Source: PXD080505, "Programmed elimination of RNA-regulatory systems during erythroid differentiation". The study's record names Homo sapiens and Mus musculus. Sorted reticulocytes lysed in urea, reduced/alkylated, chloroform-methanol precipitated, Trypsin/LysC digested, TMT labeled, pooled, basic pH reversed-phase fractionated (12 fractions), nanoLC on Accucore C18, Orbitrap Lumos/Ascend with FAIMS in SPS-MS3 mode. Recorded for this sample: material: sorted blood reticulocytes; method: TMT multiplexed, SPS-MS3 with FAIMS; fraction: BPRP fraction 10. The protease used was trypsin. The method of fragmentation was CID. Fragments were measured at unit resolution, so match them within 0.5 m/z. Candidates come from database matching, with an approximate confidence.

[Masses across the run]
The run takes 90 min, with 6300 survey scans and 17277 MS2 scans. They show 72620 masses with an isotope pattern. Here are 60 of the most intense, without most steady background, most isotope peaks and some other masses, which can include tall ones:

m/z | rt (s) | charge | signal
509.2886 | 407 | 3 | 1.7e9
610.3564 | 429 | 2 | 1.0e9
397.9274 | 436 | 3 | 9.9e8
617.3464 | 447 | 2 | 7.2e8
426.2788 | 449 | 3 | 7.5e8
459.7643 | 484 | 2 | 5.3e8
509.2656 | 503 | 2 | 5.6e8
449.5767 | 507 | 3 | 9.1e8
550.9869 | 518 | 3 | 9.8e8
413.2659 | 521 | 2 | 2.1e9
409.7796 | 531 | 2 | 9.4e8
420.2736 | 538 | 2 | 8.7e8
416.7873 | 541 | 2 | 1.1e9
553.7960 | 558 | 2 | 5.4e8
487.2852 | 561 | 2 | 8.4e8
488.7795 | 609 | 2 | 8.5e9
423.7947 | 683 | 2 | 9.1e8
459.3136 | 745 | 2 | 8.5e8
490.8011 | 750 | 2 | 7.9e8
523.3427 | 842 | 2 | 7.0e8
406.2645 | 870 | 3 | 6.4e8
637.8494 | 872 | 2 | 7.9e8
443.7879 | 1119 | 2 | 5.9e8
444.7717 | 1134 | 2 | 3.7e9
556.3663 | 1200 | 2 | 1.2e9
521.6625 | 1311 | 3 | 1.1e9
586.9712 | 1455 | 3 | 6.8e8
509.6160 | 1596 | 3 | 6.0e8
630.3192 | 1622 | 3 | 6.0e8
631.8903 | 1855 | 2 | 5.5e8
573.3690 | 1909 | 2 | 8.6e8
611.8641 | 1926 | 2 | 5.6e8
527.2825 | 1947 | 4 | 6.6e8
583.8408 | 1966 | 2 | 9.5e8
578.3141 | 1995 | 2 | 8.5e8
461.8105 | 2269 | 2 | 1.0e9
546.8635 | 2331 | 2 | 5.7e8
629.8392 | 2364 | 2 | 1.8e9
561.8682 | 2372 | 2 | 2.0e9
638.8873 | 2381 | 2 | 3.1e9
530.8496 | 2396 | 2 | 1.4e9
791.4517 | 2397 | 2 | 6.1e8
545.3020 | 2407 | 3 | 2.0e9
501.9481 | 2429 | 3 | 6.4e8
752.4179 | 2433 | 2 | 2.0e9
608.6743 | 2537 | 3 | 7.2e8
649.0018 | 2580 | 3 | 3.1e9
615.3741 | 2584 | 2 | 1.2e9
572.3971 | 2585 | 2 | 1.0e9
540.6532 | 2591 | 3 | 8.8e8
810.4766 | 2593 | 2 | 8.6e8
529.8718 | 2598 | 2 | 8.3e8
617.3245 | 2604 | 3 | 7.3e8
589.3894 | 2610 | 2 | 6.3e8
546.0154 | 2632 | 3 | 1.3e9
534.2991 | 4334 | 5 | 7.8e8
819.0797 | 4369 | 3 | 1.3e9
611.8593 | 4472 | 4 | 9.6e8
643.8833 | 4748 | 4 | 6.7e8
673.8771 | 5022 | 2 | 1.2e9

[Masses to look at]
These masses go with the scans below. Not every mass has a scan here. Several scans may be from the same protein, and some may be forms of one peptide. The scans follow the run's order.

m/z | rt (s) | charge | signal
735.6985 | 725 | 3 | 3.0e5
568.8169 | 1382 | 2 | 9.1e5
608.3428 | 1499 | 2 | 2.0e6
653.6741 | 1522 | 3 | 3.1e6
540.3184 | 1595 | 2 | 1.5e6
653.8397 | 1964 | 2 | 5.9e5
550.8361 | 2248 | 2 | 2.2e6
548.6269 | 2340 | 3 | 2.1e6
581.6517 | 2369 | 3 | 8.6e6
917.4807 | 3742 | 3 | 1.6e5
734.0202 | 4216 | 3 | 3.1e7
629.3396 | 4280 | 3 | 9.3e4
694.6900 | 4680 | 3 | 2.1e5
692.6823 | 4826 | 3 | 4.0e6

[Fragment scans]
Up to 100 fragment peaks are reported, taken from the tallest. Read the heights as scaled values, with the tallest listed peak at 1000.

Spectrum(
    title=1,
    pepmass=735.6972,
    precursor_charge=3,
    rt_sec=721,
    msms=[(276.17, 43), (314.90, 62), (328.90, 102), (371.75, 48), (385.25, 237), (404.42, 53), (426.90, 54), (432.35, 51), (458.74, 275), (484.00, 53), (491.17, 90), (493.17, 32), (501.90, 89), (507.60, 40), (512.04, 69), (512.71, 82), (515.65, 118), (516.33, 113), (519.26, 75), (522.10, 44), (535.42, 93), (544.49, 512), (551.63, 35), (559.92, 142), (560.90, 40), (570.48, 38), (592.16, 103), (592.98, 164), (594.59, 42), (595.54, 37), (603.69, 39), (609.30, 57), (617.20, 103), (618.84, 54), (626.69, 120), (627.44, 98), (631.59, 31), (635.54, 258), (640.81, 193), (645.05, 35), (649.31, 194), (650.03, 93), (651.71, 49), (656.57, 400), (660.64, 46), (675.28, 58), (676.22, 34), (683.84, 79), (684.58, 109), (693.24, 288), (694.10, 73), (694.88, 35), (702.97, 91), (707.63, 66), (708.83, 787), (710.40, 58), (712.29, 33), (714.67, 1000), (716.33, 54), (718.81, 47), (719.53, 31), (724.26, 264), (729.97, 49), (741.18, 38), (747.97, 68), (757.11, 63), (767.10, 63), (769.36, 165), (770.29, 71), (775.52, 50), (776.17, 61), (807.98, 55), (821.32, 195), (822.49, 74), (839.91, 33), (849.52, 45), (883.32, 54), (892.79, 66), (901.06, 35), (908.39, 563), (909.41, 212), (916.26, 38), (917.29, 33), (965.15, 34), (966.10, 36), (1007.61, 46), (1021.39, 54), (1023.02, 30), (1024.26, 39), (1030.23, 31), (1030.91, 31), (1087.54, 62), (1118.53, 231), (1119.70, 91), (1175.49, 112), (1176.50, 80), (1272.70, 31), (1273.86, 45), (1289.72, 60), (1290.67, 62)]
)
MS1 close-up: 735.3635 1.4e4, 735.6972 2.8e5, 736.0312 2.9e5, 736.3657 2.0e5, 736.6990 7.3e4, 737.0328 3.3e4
First choice: [TMT6plex]-DSSHLM[Oxidation]NGPISQTTSQTR (prob. 99%)
Source protein: La-related protein 4B (Larp4b, Q6A0A2)
What each peak is:
276.17: y2
491.17: y4
592.16: y5
693.24: y6
821.32: y7
908.39: y8
1021.39: y9
1118.53: y10
559.92: y10^2+
1175.49: y11
1289.72: y12
718.81: y13^2+
775.52: y14^2+
519.26: b3
328.90: b4^2+
769.36: b5
385.25: b5^2+
458.74: b6^2+
515.65: b7^2+
1087.54: b8
544.49: b8^2+
592.98: b9^2+
649.31: b10^2+
675.28: y6-H2O
640.81: b10-NH3^2+ or b10-H2O^2+
694.10: y6 isotope
770.29: b5 isotope
822.49: y7 isotope
909.41: y8 isotope
1119.70: y10 isotope
1176.50: y11 isotope

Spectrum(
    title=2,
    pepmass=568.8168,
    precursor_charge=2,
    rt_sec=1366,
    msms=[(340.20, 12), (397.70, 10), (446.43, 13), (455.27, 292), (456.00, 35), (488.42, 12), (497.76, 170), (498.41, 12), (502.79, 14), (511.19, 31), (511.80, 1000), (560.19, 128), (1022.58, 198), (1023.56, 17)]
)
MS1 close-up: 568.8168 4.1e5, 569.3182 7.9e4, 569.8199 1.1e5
First choice: not identified

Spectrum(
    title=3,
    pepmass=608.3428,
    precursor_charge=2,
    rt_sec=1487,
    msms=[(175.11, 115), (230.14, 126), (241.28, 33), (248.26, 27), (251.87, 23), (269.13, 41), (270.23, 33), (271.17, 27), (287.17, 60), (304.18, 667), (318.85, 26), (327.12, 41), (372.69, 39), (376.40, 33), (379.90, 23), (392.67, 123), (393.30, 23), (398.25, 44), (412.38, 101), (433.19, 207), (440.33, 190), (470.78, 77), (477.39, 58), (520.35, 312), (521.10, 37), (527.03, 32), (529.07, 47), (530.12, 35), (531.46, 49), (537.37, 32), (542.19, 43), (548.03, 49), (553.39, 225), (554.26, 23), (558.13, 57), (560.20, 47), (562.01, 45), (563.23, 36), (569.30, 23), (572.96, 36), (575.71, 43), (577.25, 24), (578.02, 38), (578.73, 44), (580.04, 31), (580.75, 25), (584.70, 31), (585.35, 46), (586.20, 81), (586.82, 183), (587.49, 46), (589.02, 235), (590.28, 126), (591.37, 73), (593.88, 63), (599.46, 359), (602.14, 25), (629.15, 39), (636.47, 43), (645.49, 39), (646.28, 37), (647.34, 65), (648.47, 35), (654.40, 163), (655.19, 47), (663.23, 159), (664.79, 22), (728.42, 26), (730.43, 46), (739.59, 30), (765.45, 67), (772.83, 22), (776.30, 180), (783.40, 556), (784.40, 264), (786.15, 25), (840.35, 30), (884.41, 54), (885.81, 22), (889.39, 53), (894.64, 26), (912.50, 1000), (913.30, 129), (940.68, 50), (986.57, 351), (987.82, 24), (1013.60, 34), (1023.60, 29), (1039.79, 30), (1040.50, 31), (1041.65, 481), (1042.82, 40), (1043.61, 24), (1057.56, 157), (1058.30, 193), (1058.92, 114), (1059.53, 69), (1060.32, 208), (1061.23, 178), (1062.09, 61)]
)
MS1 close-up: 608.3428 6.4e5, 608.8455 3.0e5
First choice: [TMT6plex]-PILTEEER (prob. 99%)
Source protein: UBX domain-containing protein 1 (Ubxn1, Q922Y1)
What each peak is:
175.11: y1
304.18: y2
433.19: y3
663.23: y5
776.30: y6
889.39: y7
327.12: b1
440.33: b2
553.39: b3
654.40: b4
783.40: b5
912.50: b6
1041.65: b7
287.17: y2-NH3
636.47: b4-H2O
765.45: b5-H2O
1023.60: b7-H2O
412.38: a2
1013.60: a7
599.46: precursor-H2O^2+
554.26: b3 isotope
784.40: b5 isotope
913.30: b6 isotope
1042.82: b7 isotope

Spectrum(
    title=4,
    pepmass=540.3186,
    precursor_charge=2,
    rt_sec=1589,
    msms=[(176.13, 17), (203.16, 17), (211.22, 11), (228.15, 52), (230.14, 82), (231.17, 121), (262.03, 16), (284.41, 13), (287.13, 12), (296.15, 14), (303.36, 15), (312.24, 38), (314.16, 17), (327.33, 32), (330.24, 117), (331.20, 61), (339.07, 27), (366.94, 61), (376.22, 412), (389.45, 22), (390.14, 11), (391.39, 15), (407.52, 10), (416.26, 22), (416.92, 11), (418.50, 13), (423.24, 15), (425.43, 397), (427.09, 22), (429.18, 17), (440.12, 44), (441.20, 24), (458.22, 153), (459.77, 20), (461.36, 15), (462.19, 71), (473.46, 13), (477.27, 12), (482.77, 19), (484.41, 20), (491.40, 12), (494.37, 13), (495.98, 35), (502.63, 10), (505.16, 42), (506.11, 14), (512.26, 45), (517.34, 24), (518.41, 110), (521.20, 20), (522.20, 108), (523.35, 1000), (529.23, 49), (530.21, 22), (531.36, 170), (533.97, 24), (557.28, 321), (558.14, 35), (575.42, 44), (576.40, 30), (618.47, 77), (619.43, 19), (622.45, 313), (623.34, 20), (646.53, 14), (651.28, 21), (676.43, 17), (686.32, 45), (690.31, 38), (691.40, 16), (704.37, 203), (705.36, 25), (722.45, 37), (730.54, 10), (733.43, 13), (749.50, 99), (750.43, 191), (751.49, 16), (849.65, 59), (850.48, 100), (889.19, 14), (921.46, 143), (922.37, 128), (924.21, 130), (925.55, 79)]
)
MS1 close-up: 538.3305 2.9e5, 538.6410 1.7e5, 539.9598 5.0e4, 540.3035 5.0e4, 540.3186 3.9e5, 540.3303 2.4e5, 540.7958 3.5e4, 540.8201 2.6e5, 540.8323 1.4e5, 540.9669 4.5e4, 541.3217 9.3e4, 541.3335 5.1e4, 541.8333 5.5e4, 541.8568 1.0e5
First choice: TEVQVFK[TMT6plex] (prob. 98%)
Source protein: Exocyst complex component 2 (Exoc2, Q9D4H1)
What each peak is:
376.22: y1
523.35: y2
622.45: y3
750.43: y4
849.65: y5
425.43: y5^2+
231.17: b2
330.24: b3
458.22: b4
557.28: b5
704.37: b6
312.24: b3-H2O
440.12: b4-H2O
686.32: b6-H2O
531.36: precursor-H2O^2+
558.14: b5 isotope
623.34: y3 isotope
705.36: b6 isotope
751.49: y4 isotope

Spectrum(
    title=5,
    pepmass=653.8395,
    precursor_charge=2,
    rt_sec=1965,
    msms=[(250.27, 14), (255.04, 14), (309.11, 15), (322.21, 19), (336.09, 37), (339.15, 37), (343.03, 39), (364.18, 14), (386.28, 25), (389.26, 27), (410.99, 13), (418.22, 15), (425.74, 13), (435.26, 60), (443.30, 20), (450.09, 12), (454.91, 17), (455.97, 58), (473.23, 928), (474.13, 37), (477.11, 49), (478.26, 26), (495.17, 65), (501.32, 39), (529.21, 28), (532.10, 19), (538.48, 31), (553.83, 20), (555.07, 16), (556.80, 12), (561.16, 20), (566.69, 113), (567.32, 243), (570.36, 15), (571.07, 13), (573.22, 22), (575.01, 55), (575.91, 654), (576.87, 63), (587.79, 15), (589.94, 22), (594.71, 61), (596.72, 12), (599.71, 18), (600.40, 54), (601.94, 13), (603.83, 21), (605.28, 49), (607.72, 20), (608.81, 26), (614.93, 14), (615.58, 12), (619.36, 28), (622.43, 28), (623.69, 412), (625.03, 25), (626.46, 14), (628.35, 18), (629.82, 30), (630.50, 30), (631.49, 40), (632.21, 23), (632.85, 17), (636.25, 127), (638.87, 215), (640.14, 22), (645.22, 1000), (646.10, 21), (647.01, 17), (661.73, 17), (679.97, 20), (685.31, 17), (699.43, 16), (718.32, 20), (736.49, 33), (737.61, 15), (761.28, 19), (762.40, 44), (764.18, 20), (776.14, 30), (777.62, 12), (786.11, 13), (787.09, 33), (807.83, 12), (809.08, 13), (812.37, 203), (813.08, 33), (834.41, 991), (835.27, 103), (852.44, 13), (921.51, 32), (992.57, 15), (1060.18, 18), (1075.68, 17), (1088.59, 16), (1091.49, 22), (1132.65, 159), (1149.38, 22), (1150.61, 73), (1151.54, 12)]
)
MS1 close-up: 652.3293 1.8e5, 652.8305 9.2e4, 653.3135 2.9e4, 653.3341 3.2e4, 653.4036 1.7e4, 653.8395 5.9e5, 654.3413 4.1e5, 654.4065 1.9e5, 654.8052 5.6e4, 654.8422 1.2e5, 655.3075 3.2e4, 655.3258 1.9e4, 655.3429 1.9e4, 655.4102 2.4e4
First choice: unassigned

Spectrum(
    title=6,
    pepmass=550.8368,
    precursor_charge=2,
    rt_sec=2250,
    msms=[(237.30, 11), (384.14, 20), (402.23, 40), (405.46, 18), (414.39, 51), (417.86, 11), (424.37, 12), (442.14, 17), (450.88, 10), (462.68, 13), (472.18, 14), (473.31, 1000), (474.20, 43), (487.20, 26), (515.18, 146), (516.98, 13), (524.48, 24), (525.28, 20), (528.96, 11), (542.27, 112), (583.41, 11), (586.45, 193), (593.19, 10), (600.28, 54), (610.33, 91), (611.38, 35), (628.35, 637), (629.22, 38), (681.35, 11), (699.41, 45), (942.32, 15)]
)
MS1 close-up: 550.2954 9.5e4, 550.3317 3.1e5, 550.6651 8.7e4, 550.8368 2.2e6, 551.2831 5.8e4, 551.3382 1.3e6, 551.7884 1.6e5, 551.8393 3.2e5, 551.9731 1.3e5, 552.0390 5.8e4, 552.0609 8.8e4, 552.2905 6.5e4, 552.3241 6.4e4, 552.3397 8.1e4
First choice: WSQIIPK[TMT6plex] (prob. 98%)
Source protein: Muskelin (Mkln1, O89050)
What each peak is:
473.31: y2
586.45: y3
699.41: y4
414.39: y5^2+
402.23: b3
515.18: b4
628.35: b5
610.33: b5-H2O
487.20: a4
600.28: a5
474.20: y2 isotope
629.22: b5 isotope

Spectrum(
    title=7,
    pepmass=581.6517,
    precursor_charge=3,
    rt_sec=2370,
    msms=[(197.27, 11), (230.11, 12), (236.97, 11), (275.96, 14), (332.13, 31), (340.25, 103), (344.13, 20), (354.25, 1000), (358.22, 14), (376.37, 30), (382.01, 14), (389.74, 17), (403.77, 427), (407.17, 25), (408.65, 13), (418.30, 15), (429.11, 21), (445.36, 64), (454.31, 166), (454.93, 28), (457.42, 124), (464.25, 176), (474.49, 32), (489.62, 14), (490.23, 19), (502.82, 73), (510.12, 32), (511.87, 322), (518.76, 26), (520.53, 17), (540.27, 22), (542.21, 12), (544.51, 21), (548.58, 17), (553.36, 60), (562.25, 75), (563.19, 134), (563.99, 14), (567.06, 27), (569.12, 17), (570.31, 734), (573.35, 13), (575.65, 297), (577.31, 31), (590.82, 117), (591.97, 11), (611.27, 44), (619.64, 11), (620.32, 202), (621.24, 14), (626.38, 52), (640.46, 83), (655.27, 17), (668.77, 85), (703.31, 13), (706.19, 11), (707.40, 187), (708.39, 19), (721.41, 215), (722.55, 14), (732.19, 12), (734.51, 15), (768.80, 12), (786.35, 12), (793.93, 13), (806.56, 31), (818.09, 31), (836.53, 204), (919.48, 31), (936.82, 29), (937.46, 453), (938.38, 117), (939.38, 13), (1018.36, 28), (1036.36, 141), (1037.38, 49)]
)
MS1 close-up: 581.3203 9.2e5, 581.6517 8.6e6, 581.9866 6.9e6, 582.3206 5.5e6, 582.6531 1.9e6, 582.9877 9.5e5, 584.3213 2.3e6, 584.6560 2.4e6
First choice: [TMT6plex]-NLLHVTDTGVGMTR (prob. 99%)
Source protein: Endoplasmin (Hsp90b1, P08113)
What each peak is:
407.17: y3
464.25: y4
563.19: y5
620.32: y6
721.41: y7
836.53: y8
937.46: y9
1036.36: y10
518.76: y10^2+
344.13: b1
457.42: b2
570.31: b3
707.40: b4
354.25: b4^2+
806.56: b5
403.77: b5^2+
454.31: b6^2+
511.87: b7^2+
562.25: b8^2+
590.82: b9^2+
640.46: b10^2+
668.77: b11^2+
919.48: y9-H2O
502.82: b7-H2O^2+
575.65: precursor-H2O^3+
563.99: y5 isotope
621.24: y6 isotope
708.39: b4 isotope
722.55: y7 isotope
938.38: y9 isotope
1037.38: y10 isotope

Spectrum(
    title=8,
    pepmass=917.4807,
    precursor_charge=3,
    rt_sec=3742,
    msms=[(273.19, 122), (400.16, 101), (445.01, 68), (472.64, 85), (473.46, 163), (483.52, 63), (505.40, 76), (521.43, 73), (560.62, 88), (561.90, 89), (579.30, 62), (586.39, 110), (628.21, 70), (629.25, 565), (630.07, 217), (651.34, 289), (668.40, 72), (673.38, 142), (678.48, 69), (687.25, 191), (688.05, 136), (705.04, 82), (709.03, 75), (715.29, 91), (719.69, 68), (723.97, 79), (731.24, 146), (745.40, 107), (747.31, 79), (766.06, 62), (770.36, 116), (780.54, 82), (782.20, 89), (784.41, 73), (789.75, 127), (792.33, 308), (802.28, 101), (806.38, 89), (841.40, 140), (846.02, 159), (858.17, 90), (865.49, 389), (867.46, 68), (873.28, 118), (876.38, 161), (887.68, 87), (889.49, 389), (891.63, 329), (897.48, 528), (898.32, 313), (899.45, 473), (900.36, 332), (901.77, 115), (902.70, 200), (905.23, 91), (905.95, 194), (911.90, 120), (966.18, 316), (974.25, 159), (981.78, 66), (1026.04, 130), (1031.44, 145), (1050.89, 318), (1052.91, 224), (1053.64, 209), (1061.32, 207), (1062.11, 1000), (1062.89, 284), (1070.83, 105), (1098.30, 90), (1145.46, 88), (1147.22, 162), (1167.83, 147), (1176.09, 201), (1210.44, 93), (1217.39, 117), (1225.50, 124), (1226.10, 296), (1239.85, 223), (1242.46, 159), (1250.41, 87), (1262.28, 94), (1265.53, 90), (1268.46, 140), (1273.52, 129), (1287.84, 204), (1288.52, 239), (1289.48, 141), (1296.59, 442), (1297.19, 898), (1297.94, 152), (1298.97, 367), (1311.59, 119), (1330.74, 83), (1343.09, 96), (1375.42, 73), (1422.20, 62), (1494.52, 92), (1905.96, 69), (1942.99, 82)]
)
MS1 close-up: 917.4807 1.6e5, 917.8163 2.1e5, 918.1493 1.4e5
First choice: [TMT6plex]-AVNDGLFNQYISQQEYK[TMT6plex]PR and a sodium ion in place of a proton (+21.982 Da), position not fixed by the fragments (prob. 90%)
Source protein: Muskelin (Mkln1, O89050)
What each peak is:
792.33: y4
846.02: y11^2+
902.70: y12^2+
651.34: y13^3+
1176.09: y17^2+
784.41: y17^3+
1226.10: y18^2+
400.16: b2
1288.52: b18^2+
1268.46: y8-H2O
723.97: b11-H2O^2+
273.19: a1
629.25: y3 or b4
782.20: b6-NH3 or y10^2+
1061.32: b16^2+ or y15^2+

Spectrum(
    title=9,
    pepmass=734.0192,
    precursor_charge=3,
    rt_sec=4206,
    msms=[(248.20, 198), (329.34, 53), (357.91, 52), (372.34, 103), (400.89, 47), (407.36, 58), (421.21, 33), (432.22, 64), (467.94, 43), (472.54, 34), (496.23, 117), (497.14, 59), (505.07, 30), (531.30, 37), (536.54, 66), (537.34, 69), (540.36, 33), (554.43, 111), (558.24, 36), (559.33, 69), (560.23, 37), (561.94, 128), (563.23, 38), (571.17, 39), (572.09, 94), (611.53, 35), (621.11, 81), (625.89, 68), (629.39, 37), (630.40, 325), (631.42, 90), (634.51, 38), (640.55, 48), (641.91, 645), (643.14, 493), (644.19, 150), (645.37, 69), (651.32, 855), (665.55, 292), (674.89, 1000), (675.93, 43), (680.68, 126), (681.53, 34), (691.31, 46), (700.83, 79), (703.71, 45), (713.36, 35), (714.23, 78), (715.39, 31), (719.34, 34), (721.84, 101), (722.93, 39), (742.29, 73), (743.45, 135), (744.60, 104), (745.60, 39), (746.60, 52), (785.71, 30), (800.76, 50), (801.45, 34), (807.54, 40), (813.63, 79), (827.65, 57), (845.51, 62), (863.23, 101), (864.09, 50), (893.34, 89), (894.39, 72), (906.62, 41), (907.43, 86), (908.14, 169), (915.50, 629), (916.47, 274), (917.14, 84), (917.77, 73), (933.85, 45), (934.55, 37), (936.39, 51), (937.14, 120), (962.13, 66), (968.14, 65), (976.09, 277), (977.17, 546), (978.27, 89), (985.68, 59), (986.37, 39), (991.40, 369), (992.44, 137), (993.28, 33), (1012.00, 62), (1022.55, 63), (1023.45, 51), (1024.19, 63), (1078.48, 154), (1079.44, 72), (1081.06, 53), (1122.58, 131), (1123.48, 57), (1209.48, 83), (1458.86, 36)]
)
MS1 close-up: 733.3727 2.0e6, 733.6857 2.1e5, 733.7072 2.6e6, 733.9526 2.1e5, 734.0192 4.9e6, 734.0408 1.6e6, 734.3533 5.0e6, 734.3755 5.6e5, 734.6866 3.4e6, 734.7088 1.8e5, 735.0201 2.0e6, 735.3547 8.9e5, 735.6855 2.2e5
First choice: unidentified

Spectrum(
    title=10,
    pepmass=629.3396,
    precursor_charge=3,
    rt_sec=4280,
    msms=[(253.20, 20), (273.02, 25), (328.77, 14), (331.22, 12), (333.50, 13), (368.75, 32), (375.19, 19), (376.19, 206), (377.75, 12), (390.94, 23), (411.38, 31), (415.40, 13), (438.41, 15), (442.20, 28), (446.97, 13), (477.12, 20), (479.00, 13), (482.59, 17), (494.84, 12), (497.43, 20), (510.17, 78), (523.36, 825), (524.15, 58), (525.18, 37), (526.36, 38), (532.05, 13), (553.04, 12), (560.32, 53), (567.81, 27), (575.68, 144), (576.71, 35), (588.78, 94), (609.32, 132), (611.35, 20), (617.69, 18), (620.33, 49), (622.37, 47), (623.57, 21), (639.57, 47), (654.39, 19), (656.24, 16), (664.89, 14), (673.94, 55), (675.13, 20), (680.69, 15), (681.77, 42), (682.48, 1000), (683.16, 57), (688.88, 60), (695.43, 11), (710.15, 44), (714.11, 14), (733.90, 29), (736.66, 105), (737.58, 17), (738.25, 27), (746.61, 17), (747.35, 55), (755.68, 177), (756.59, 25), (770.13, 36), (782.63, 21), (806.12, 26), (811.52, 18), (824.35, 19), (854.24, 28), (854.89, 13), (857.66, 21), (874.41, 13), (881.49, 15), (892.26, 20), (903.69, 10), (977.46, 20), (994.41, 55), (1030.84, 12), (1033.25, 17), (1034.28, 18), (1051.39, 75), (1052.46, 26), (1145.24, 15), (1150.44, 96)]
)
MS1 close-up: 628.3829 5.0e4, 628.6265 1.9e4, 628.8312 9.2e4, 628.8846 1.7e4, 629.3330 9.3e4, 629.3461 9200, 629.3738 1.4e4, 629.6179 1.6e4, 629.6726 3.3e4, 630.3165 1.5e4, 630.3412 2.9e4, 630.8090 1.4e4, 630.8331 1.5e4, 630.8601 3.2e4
First choice: C[Carbamidomethyl]SYVVTNGLGVNVFK[TMT6plex] (prob. 99%)
Source protein: Nicotinamide phosphoribosyltransferase (Nampt, Q99KQ4)
What each peak is:
376.19: y1
523.36: y2
622.37: y3
736.66: y4
368.75: y4^2+
588.78: y9^2+
639.57: y10^2+
688.88: y11^2+
510.17: b4
609.32: b5
710.15: b6
994.41: b9
1051.39: b10
526.36: b10^2+
1150.44: b11
575.68: b11^2+
682.48: b13^2+
755.68: b14^2+
623.57: y3 isotope
737.58: y4 isotope
1052.46: b10 isotope

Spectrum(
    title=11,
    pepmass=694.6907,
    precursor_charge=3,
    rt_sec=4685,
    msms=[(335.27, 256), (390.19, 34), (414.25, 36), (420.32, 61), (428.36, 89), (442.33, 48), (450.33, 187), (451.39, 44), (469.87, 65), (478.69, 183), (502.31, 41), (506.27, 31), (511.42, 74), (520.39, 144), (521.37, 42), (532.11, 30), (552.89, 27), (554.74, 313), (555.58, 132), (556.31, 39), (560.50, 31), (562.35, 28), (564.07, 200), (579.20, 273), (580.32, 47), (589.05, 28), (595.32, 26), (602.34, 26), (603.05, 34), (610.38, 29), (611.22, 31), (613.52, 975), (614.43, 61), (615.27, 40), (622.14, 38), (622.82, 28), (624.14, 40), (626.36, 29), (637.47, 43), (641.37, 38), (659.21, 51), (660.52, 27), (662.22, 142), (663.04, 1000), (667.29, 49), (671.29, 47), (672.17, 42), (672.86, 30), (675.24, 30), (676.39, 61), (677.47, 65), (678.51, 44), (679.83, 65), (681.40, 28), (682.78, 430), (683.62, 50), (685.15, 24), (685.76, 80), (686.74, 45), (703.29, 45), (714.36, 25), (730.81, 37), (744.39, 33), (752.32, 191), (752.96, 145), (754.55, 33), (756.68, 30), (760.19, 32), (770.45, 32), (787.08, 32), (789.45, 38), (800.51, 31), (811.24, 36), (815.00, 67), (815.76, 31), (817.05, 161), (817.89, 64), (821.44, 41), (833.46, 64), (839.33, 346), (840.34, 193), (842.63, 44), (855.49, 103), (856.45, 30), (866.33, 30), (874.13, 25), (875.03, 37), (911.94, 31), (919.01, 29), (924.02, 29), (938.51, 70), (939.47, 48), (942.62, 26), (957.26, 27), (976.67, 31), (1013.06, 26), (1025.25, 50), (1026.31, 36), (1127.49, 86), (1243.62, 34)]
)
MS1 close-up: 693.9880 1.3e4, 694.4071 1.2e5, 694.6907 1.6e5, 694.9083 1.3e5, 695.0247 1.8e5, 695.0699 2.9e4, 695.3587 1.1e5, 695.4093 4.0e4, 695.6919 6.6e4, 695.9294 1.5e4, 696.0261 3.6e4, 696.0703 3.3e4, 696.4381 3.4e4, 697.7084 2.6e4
First choice: [TMT6plex]-VLC[Carbamidomethyl]GPVTTSVFLEDC[Carbamidomethyl]R (prob. 99%)
Source protein: Tubulin-specific chaperone C (Tbcc, Q8VCN9)
What each peak is:
335.27: y2
450.33: y3
579.20: y4
839.33: y6
442.33: b2
602.34: b3
855.49: b6
428.36: b6^2+
1243.62: b10
752.32: b12^2+
817.05: b13^2+
554.74: y9-H2O^2+
520.39: b8-H2O^2+
613.52: b10-H2O^2+
564.07: y9^2+ or b9-H2O^2+
451.39: y3 isotope
580.32: y4 isotope
840.34: y6 isotope
856.45: b6 isotope

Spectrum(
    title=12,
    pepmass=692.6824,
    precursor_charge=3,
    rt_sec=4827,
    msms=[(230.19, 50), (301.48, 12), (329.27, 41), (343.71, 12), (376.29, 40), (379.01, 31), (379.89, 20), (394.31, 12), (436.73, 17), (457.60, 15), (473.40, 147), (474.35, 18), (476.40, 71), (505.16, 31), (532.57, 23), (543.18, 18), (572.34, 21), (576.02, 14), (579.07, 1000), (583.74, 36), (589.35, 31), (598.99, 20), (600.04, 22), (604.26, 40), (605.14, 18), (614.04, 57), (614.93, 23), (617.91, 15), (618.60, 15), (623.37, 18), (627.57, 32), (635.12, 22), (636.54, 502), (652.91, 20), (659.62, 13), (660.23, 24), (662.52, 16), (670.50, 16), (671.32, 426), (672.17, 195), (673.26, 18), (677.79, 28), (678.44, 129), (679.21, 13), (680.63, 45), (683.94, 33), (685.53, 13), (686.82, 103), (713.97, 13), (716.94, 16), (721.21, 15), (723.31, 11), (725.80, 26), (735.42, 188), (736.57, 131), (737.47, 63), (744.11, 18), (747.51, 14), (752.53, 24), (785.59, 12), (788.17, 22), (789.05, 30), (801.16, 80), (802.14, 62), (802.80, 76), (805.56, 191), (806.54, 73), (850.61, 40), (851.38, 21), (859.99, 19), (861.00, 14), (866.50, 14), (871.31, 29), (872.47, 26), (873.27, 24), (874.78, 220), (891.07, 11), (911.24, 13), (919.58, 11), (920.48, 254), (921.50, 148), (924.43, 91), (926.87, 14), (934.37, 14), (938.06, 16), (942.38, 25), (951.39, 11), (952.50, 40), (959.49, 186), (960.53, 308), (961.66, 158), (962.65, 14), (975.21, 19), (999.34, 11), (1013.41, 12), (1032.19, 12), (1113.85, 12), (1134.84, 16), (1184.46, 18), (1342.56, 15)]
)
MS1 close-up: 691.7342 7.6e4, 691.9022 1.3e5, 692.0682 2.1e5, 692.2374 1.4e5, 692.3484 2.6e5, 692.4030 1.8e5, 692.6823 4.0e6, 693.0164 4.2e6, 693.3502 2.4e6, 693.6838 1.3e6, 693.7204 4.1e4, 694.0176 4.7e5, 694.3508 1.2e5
First choice: [TMT6plex]-VFITDDFHDMMPK[TMT6plex] with a sodium ion in place of a proton (+21.982 Da) (unlocalised) (prob. 90%)
Source protein: Endoplasmin (Hsp90b1, P08113)
What each peak is:
376.29: y1
473.40: y2
735.42: y4
579.07: y7^2+
636.54: y8^2+
801.16: y11^2+
874.78: y12^2+
329.27: b1
476.40: b2
589.35: b3
805.56: b5
920.48: b6
671.32: b9^2+
686.82: precursor-H2O^3+
474.35: y2 isotope
806.54: b5 isotope
921.50: b6 isotope

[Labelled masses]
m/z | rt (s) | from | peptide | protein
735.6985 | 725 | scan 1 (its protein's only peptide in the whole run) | [TMT6plex]-DSSHLM[Oxidation]NGPISQTTSQTR | Larp4b (rests on one peptide)
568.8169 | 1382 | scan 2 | unknown | -
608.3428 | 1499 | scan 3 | [TMT6plex]-PILTEEER | Ubxn1
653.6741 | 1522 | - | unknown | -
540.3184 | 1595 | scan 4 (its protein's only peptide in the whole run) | TEVQVFK[TMT6plex] | Exoc2 (rests on one peptide)
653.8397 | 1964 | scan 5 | unknown | -
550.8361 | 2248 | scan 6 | WSQIIPK[TMT6plex] | Mkln1
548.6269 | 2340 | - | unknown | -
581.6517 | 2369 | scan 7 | [TMT6plex]-NLLHVTDTGVGMTR | Hsp90b1
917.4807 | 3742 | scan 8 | [TMT6plex]-AVNDGLFNQYISQQEYK[TMT6plex]PR with a sodium ion in place of a proton (+21.982 Da) (unlocalised) | Mkln1
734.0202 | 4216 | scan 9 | unknown | -
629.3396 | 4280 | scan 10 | C[Carbamidomethyl]SYVVTNGLGVNVFK[TMT6plex] | Nampt
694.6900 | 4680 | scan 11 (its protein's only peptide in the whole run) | [TMT6plex]-VLC[Carbamidomethyl]GPVTTSVFLEDC[Carbamidomethyl]R | Tbcc (rests on one peptide)
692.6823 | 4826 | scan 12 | [TMT6plex]-VFITDDFHDMMPK[TMT6plex] plus a sodium ion in place of a proton (+21.982 Da), site not determined | Hsp90b1

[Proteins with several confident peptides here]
- Scans 6 and 8: 2 peptides of Muskelin (Mkln1, O89050). These scans cover residues 232-257 of its 735 residues.
- Scans 7 and 12: 2 peptides of Endoplasmin (Hsp90b1, P08113). These scans cover residues 143-156 and 416-428 of its 802 residues.